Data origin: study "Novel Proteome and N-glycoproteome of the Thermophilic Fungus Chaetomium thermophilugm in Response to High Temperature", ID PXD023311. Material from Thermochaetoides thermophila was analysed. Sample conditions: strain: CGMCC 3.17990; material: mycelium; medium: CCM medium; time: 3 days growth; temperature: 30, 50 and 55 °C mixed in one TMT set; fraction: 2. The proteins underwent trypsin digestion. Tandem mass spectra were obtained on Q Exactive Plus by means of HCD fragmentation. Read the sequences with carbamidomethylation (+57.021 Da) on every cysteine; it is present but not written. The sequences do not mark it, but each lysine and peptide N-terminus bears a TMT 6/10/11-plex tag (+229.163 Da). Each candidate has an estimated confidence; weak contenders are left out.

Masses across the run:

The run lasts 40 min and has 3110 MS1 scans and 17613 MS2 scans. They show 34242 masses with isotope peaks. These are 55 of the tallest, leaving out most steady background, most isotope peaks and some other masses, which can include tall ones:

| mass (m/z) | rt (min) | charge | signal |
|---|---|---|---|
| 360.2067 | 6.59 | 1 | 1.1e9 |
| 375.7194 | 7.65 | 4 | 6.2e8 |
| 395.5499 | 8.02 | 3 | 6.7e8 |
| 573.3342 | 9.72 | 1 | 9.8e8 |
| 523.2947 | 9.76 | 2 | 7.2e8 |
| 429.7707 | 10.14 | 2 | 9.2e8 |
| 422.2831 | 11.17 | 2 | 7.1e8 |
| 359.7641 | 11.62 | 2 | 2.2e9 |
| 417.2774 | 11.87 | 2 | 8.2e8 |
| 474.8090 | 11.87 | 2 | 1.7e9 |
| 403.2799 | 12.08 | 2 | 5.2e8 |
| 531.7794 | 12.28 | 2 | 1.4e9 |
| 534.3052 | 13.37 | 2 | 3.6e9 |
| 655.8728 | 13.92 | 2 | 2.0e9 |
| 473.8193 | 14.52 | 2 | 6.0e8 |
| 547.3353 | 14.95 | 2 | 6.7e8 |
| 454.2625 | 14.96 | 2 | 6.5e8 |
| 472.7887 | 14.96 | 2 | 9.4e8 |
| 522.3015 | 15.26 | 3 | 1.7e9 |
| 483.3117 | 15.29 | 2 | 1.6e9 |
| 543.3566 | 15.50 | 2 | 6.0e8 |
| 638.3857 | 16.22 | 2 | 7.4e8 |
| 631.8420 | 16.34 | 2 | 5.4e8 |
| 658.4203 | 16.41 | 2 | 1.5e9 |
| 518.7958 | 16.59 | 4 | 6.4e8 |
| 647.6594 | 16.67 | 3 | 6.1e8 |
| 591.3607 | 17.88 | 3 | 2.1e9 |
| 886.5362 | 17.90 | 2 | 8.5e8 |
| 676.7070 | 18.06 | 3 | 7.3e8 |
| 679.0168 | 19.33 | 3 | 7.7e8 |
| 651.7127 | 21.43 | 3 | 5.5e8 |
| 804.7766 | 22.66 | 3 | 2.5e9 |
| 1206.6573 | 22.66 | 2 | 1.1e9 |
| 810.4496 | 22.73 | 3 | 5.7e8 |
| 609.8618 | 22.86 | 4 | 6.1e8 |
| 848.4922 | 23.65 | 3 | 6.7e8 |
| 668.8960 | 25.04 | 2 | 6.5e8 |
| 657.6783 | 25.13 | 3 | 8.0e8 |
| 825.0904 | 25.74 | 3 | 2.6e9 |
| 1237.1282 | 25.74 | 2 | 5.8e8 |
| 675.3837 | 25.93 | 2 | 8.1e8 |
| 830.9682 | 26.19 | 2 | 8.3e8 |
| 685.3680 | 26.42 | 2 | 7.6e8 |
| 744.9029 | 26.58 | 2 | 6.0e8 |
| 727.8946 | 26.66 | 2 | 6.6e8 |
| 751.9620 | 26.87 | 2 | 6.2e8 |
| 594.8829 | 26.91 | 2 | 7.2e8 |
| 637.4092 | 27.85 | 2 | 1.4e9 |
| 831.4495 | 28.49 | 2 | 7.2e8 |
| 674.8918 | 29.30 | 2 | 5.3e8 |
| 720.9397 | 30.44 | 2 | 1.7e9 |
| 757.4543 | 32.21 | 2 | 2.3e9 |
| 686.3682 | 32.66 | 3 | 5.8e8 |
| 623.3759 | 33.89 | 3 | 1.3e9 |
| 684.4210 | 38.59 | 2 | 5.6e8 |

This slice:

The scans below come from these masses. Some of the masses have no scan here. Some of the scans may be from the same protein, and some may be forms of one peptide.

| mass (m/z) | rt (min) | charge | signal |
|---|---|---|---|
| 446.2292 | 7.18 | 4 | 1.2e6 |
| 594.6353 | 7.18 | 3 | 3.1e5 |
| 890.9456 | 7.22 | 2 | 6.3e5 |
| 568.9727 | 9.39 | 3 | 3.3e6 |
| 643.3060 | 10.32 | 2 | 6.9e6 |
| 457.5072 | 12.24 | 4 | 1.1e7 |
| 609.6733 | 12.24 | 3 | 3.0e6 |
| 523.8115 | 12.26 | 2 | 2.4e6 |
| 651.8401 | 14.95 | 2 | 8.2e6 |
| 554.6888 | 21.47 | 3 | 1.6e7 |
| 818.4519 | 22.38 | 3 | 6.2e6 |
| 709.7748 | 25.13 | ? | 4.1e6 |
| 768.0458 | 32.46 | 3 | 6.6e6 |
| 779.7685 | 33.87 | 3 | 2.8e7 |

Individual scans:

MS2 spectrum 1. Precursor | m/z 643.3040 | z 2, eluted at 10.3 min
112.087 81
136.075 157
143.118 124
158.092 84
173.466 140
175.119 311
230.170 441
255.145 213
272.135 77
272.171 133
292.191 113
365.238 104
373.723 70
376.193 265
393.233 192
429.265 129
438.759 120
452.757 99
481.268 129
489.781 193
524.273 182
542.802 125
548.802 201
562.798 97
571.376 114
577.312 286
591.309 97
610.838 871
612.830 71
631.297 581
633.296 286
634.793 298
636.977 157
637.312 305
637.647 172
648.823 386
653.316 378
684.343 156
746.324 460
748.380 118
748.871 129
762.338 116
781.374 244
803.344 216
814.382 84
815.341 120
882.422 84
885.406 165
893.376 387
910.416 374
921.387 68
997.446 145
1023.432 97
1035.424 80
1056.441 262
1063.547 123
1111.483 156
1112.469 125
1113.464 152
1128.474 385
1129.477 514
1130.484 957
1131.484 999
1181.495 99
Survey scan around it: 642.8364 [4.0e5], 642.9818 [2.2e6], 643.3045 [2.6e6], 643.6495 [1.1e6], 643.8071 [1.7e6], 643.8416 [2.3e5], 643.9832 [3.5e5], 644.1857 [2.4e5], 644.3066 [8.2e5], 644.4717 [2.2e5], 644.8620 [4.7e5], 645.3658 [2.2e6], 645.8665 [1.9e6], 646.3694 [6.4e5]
Top hit: YMEQESNR
How sure: 99%
Next best: none
Source protein: Ubiquitin carboxyl-terminal hydrolase-like protein (CTHT_0026420, G0S6J3, Chaetomium thermophilum)
Peak identities: imm. R-17 (112.09) | imm. Y (136.08) | y1-17 (158.09) | y1 (175.12) | tag ion (230.17) | y2-17 (272.14) | a1 (365.24) | y3 (376.19) | b1 (393.23) | b2 (524.27) | y5 (633.30) | p-17^2+ (634.79) | b3 (653.32) | y6 (762.34) | b4 (781.37) | a5 (882.42) | y7 (893.38) | b5 (910.42) | b6 (997.45) | b7 (1111.48)

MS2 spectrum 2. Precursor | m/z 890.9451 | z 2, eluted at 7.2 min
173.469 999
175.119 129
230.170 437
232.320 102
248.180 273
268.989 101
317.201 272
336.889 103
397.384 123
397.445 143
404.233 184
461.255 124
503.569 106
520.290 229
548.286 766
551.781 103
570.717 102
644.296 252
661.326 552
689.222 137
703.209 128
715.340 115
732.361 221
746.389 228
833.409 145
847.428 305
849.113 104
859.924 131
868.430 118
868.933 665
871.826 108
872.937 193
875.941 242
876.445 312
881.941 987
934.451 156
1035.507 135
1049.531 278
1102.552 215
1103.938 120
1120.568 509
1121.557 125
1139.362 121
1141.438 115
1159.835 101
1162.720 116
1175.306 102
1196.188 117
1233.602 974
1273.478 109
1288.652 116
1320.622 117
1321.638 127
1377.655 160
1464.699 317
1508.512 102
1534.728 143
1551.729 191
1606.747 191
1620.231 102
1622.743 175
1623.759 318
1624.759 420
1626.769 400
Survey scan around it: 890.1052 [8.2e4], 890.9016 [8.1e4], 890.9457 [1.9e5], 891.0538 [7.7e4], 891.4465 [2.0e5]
Top hit: SSGSPTTTTAPASSGSR
How sure: 99%
Next best: none
Source protein: SH3 domain-containing protein (CTHT_0070760, G0SFG8, Chaetomium thermophilum)
Peak identities: y1 (175.12) | tag ion (230.17) | b1 (317.20) | b2 (404.23) | b3 (461.26) | a4 (520.29) | b4 (548.29) | y7-17 (644.30) | y7 (661.33) | y8-17 (715.34) | y8 (732.36) | b6 (746.39) | y9 (833.41) | b7 (847.43) | p-18^2+ (881.94) | y10 (934.45) | y11 (1035.51) | b9 (1049.53) | b10-18 (1102.55) | b10 (1120.57) | y13 (1233.60) | b12 (1288.65) | y14 (1320.62) | y15 (1377.66) | y16 (1464.70)

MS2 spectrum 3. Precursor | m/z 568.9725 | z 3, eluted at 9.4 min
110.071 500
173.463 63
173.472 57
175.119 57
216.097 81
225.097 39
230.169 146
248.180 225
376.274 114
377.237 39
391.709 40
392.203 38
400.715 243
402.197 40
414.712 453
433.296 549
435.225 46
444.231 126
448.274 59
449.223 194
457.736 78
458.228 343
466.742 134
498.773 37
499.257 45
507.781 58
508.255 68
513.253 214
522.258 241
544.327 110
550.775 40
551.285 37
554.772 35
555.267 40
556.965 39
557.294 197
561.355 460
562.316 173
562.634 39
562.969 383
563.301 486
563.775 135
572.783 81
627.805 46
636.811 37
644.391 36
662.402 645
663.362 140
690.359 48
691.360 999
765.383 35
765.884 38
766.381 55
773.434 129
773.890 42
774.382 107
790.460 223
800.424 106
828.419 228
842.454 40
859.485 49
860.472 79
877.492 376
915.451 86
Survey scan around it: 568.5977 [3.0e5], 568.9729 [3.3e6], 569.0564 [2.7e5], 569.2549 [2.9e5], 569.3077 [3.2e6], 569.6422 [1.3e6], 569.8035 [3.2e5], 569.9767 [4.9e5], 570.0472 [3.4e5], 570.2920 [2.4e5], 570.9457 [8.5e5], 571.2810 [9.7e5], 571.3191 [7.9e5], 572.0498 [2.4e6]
Top hit: FANEHSQTQGK
How sure: 99%
Next best: none
Source protein: hydroxyacylglutathione hydrolase (CTHT_0066070, G0SGE8, Chaetomium thermophilum)
Peak identities: imm. H (110.07) | int(SQ) (216.10) | int(HS) (225.10) | tag ion (230.17) | y1 (376.27) | b1 (377.24) | b5^2+ (414.71) | y2 (433.30) | b2 (448.27) | b6-18^2+ (449.22) | b6^2+ (458.23) | y7-18^2+ (498.77) | y7^2+ (507.78) | b7-18^2+ (513.25) | b7^2+ (522.26) | y3-17 (544.33) | y3 (561.36) | b3 (562.32) | p-18^3+ (562.97) | p-17^3+ (563.30) | b8-18^2+ (563.78) | b8^2+ (572.78) | b9-18^2+ (627.81) | b9^2+ (636.81) | y4-18 (644.39) | y4 (662.40) | a4 (663.36) | b4 (691.36) | y5-17 (773.43) | y5 (790.46) | a5 (800.42) | b5 (828.42) | y6-18 (859.49) | y6-17 (860.47) | y6 (877.49) | b6 (915.45)

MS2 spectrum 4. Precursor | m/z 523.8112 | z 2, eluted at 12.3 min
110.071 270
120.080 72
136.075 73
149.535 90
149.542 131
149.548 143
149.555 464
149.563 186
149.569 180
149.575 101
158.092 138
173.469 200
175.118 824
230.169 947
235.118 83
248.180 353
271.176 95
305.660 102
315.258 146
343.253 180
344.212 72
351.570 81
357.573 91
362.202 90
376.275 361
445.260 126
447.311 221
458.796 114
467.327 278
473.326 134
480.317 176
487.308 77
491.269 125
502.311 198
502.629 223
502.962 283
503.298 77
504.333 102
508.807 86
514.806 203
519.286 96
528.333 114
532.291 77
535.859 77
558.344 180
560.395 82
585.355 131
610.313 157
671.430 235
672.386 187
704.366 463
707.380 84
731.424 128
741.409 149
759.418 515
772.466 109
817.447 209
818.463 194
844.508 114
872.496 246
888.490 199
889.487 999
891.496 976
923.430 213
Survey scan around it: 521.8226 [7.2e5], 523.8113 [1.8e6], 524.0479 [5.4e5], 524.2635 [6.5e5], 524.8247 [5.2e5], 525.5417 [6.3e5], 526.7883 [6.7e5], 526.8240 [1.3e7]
Top hit: LGQGSSLR
How sure: 99%
Next best: none
Source protein: Ubiquitin carboxyl-terminal hydrolase-like protein (CTHT_0026420, G0S6J3, Chaetomium thermophilum)
Peak identities: y1-17 (158.09) | y1 (175.12) | tag ion (230.17) | y2-17 (271.18) | a1 (315.26) | b1 (343.25) | p-18^2+ (514.81) | y5 (519.29) | b3 (528.33) | b4 (585.36) | b5 (672.39) | y7 (704.37) | a6 (731.42) | b6-18 (741.41) | b6 (759.42) | a7 (844.51) | b7 (872.50)

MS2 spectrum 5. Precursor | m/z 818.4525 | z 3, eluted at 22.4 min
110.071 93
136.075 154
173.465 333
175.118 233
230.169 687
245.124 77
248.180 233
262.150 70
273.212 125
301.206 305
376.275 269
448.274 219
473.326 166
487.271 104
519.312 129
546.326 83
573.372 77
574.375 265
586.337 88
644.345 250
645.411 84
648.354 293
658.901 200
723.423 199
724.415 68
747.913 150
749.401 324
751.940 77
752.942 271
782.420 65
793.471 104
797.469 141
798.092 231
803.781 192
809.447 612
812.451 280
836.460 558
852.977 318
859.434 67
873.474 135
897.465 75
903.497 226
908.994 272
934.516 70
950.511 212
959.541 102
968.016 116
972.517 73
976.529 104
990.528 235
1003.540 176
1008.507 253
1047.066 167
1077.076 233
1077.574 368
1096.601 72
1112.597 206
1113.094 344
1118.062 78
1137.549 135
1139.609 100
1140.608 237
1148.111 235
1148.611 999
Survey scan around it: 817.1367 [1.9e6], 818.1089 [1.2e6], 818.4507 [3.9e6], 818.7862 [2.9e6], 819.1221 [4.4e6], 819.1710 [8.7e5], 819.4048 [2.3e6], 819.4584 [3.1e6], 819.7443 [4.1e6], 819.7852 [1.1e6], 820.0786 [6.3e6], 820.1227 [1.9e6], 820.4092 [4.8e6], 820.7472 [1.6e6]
Top hit: AFAETPIKEGDQAYLVSR
How sure: 99%
Next best: none
Source protein: Ubiquitin carboxyl-terminal hydrolase-like protein (CTHT_0026420, G0S6J3, Chaetomium thermophilum)
Peak identities: imm. Y (136.08) | y1 (175.12) | tag ion (230.17) | y2-17 (245.12) | y2 (262.15) | a1 (273.21) | b1 (301.21) | b2 (448.27) | b3 (519.31) | b4 (648.35) | b8^2+ (658.90) | b9^2+ (723.42) | y11^2+ (747.91) | b5 (749.40) | b10^2+ (751.94) | b11^2+ (809.45) | p-18^3+ (812.45) | y7 (836.46) | y13^2+ (852.98) | b12^2+ (873.47) | y14^2+ (903.50) | b13^2+ (908.99) | b7 (959.54) | y15^2+ (968.02) | b14^2+ (990.53) | y16^2+ (1003.54) | y9 (1008.51) | b15^2+ (1047.07) | y17^2+ (1077.08) | y17^2+ isotope (1077.57) | b16^2+ (1096.60) | y10 (1137.55)

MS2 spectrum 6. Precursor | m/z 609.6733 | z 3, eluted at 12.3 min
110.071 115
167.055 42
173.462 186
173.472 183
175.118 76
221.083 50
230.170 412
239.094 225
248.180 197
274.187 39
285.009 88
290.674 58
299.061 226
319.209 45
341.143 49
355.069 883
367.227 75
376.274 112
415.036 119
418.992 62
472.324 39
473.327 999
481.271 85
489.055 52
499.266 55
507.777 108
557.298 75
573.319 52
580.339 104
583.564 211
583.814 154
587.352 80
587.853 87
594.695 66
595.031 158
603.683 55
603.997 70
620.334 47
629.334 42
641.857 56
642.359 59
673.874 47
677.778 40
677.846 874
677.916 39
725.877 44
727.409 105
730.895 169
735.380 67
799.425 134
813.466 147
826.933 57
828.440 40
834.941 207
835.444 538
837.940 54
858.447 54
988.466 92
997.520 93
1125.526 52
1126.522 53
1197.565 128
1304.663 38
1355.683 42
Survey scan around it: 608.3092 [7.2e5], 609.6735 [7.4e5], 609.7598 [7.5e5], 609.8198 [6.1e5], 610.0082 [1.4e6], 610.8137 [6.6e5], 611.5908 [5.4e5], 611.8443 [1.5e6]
Top hit: HNVFMRPQDPK
How sure: 99%
Next best: none
Source protein: hydroxyacylglutathione hydrolase (CTHT_0066070, G0SGE8, Chaetomium thermophilum)
Peak identities: imm. H (110.07) | tag ion (230.17) | b3^2+ (290.67) | int(PQD) (341.14) | b1 (367.23) | y1 (376.27) | y2 (473.33) | b2 (481.27) | b6-17^2+ (499.27) | b6^2+ (507.78) | b3 (580.34) | p-17^3+ (604.00) | b8^2+ (620.33) | y9^2+ (673.87) | b9^2+ (677.85) | b4 (727.41) | y10^2+ (730.90) | y5 (813.47) | b5 (858.45) | b6-17 (997.52)

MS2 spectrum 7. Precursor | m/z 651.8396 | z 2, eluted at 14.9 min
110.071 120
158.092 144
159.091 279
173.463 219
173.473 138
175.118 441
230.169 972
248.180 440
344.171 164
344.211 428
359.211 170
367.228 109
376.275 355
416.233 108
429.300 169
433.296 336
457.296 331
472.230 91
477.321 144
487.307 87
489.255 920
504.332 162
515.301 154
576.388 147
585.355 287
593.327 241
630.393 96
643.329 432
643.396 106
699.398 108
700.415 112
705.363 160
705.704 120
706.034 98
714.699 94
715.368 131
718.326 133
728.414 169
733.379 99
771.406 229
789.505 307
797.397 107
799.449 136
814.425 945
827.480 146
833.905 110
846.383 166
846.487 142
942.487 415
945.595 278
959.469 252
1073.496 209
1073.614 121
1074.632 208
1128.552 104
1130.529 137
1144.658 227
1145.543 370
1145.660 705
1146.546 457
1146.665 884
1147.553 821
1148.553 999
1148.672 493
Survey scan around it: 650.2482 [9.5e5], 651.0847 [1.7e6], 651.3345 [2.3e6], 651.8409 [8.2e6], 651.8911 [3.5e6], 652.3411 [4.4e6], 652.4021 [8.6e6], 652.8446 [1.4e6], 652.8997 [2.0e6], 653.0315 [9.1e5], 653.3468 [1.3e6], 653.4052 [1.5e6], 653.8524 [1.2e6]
Top hit: NLQNDQWR
How sure: 99%
Next best: none
Source protein: Ubiquitin carboxyl-terminal hydrolase-like protein (CTHT_0026420, G0S6J3, Chaetomium thermophilum)
Peak identities: y1-17 (158.09) | imm. W (159.09) | y1 (175.12) | tag ion (230.17) | y2-17 (344.17) | b1 (344.21) | a2 (429.30) | b2 (457.30) | y3-17 (472.23) | y3 (489.26) | b3 (585.36) | p-17^2+ (643.33) | b4 (699.40) | y5 (718.33) | b5-17 (797.40) | b5 (814.43) | y6 (846.38) | b6 (942.49) | y7 (959.47) | b7 (1128.55)
Apparently also in the isolation window: EGVGGVVTK, 2+, precursor 652.40. Ions: y1 (376.28) | b2 (416.23) | y2 (477.32) | b3 (515.30) | y3 (576.39) | b6 (728.41) | y6 (789.51) | b7 (827.48) | y8 (945.60)

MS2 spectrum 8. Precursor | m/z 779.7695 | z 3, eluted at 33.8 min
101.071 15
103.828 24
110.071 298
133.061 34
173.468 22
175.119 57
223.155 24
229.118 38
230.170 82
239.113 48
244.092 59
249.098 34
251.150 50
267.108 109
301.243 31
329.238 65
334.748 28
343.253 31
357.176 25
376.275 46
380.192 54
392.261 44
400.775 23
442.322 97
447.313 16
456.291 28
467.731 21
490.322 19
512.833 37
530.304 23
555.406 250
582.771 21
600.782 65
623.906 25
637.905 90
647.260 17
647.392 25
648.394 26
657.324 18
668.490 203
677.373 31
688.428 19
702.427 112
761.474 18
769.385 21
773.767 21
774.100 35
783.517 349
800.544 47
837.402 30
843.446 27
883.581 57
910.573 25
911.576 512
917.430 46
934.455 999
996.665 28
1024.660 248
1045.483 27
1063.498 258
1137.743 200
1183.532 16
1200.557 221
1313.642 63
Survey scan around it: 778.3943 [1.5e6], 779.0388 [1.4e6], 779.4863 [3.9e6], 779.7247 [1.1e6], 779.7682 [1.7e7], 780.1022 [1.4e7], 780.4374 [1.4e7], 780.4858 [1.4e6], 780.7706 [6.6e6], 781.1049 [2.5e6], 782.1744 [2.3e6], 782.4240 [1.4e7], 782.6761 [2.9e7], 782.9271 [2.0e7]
Top hit: VLLLDQILHEPCFNQLR
How sure: 99%
Next best: none
Source protein: Ubiquitin carboxyl-terminal hydrolase-like protein (CTHT_0026420, G0S6J3, Chaetomium thermophilum)
Peak identities: imm. Q (101.07) | imm. H (110.07) | y1 (175.12) | int(LH-28) (223.16) | int(LD) (229.12) | tag ion (230.17) | int(HE-28) (239.11) | int(DQ) (244.09) | int(HE-18) (249.10) | int(LH) (251.15) | int(HE) (267.11) | a1 (301.24) | b1 (329.24) | int(LDQ) (357.18) | int(LHE) (380.19) | b2 (442.32) | y7^2+ (467.73) | y4 (530.30) | b3 (555.41) | y9^2+ (600.78) | b9^2+ (637.91) | int(PCFNQ) (647.26) | y10^2+ (657.32) | b4 (668.49) | y5 (677.37) | b10^2+ (702.43) | y12-17^2+ (769.39) | p-18^3+ (773.77) | p-17^3+ (774.10) | b5 (783.52) | y6 (837.40) | a6 (883.58) | b6 (911.58) | y7-17 (917.43) | y7 (934.46) | a7 (996.67) | b7 (1024.66) | y8-18 (1045.48) | y8 (1063.50) | b8 (1137.74) | y9-17 (1183.53) | y9 (1200.56) | y10 (1313.64)

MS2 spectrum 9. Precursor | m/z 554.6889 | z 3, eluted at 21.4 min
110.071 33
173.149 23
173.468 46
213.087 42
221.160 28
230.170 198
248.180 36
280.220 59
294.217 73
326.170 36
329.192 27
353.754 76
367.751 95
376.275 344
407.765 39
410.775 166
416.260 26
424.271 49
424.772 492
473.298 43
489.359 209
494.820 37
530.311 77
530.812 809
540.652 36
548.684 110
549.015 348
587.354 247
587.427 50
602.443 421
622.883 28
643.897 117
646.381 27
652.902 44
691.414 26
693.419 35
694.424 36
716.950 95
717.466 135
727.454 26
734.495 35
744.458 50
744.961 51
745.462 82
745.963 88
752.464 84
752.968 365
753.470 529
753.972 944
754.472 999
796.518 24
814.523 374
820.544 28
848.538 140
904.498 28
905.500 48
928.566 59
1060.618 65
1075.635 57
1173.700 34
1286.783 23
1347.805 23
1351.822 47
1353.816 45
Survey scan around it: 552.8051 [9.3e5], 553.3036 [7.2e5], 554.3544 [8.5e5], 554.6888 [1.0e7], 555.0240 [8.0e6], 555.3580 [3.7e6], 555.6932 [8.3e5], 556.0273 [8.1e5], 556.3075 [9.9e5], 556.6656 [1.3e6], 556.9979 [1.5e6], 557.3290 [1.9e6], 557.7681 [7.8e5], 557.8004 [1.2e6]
Top hit: KFNPDLIK
How sure: 99%
Next best: none
Source protein: Ubiquitin carboxyl-terminal hydrolase-like protein (CTHT_0026420, G0S6J3, Chaetomium thermophilum)
Peak identities: int(PD) (213.09) | tag ion (230.17) | b1^2+ (294.22) | int(PDL) (326.17) | b2^2+ (367.75) | y1 (376.28) | y5^2+ (407.77) | b3-17^2+ (416.26) | b3^2+ (424.77) | b4^2+ (473.30) | y2 (489.36) | b5^2+ (530.81) | p-18^3+ (548.68) | p-17^3+ (549.02) | b6^2+ (587.35) | b1 (587.43) | y3 (602.44) | b7^2+ (643.90) | y4 (717.47) | b2 (734.50) | y5-18 (796.52) | y5 (814.52) | a3 (820.54) | b3 (848.54) | y6 (928.57) | b5 (1060.62) | y7 (1075.64) | b6 (1173.70) | b7 (1286.78)

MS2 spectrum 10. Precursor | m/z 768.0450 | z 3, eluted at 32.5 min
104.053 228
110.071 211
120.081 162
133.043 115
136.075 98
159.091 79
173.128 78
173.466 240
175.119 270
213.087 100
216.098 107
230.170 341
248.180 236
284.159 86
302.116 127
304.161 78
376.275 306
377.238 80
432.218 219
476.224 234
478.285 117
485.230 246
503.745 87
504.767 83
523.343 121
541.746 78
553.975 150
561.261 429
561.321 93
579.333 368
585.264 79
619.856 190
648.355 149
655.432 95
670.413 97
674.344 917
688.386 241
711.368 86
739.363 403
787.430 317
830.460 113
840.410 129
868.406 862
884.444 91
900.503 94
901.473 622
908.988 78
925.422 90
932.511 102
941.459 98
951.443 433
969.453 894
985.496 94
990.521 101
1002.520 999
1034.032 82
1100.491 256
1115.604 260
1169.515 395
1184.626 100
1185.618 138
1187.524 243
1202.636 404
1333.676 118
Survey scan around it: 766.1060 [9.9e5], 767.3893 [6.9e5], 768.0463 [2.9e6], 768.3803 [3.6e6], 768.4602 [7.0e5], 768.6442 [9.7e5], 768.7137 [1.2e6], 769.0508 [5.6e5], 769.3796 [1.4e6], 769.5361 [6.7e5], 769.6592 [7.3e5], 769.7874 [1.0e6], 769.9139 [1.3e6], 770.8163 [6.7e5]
Top hit: FTTCETMSLTNILEQER
How sure: 99%
Next best: none
Source protein: Hedgehog receptor-like protein (CTHT_0043300, G0SAS3, Chaetomium thermophilum)
Peak identities: imm. M (104.05) | imm. F (120.08) | imm. C(cam) (133.04) | y1 (175.12) | int(TN) (216.10) | tag ion (230.17) | y2 (304.16) | b1 (377.24) | y3 (432.22) | b2 (478.29) | y4 (561.26) | b3-18 (561.32) | b3 (579.33) | y5 (674.34) | a4 (711.37) | b4 (739.36) | y6 (787.43) | a5 (840.41) | b5 (868.41) | y7-17 (884.44) | y7 (901.47) | a6 (941.46) | b6-18 (951.44) | b6 (969.45) | y8-17 (985.50) | y8 (1002.52) | b7 (1100.49) | y9 (1115.60) | b8-18 (1169.52) | y10-18 (1184.63) | y10-17 (1185.62) | b8 (1187.52) | y10 (1202.64) | y11 (1333.68)

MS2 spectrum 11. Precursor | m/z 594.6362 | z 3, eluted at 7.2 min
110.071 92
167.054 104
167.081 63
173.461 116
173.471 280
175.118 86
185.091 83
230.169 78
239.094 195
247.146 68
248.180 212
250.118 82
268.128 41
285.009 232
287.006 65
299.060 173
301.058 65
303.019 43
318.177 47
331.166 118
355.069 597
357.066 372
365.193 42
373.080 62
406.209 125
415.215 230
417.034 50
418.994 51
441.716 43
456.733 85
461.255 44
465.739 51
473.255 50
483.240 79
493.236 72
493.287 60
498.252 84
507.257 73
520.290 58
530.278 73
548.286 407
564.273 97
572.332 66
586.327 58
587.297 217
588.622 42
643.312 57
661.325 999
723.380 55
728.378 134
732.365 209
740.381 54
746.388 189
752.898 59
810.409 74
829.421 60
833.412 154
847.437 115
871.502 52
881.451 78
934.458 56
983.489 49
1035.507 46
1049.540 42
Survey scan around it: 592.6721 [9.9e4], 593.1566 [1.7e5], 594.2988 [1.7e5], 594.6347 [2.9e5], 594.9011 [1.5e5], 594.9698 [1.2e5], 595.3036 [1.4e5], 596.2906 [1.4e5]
Top hit: SSGSPTTTTAPASSGSR via the M+1 peak
How sure: 99%
Next best: none
Source protein: SH3 domain-containing protein (CTHT_0070760, G0SFG8, Chaetomium thermophilum)
Peak identities: y1 (175.12) | tag ion (230.17) | y7^2+ (331.17) | y4 (406.21) | b3 (461.26) | y5 (493.24) | a4 (520.29) | b4-18 (530.28) | b4 (548.29) | y6 (564.27) | p-17^3+ (588.62) | y7-18 (643.31) | y7 (661.33) | b6-18 (728.38) | y8 (732.37) | b6 (746.39) | b7-18 (829.42) | y9 (833.41) | b7 (847.44) | y10 (934.46) | y11 (1035.51) | b9 (1049.54)

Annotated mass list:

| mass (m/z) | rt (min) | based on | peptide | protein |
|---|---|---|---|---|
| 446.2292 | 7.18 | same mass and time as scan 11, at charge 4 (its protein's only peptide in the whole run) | SSGSPTTTTAPASSGSR via the M+1 peak | SH3 domain-containing protein (G0SFG8) (rests on one peptide) |
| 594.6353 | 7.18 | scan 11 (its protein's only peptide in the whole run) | SSGSPTTTTAPASSGSR via the M+1 peak | SH3 domain-containing protein (G0SFG8) (rests on one peptide) |
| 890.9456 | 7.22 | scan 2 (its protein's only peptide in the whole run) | SSGSPTTTTAPASSGSR | SH3 domain-containing protein (G0SFG8) (rests on one peptide) |
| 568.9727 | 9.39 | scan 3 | FANEHSQTQGK | hydroxyacylglutathione hydrolase (G0SGE8) |
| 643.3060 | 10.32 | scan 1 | YMEQESNR | Ubiquitin carboxyl-terminal hydrolase-like protein (G0S6J3) |
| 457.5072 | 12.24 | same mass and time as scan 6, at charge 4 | HNVFMRPQDPK | hydroxyacylglutathione hydrolase (G0SGE8) |
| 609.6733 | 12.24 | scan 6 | HNVFMRPQDPK | hydroxyacylglutathione hydrolase (G0SGE8) |
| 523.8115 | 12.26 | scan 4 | LGQGSSLR | Ubiquitin carboxyl-terminal hydrolase-like protein (G0S6J3) |
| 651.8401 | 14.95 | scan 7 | NLQNDQWR | Ubiquitin carboxyl-terminal hydrolase-like protein (G0S6J3) |
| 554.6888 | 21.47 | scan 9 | KFNPDLIK | Ubiquitin carboxyl-terminal hydrolase-like protein (G0S6J3) |
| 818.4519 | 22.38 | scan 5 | AFAETPIKEGDQAYLVSR | Ubiquitin carboxyl-terminal hydrolase-like protein (G0S6J3) |
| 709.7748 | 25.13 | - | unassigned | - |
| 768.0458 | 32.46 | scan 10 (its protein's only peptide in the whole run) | FTTCETMSLTNILEQER | Hedgehog receptor-like protein (G0SAS3) (rests on one peptide) |
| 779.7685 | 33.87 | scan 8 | VLLLDQILHEPCFNQLR | Ubiquitin carboxyl-terminal hydrolase-like protein (G0S6J3) |

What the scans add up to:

- Scans 1, 4, 5, 7, 8 and 9: 6 peptides of Ubiquitin carboxyl-terminal hydrolase-like protein (CTHT_0026420, G0S6J3, Chaetomium thermophilum). These scans cover residues 182-189, 450-457, 806-822, 897-904, 1413-1430 and 2610-2617 of its 2887 residues.
- Scans 3 and 6: 2 peptides of hydroxyacylglutathione hydrolase (CTHT_0066070, G0SGE8, Chaetomium thermophilum). These scans cover residues 202-212 and 221-231 of its 511 residues.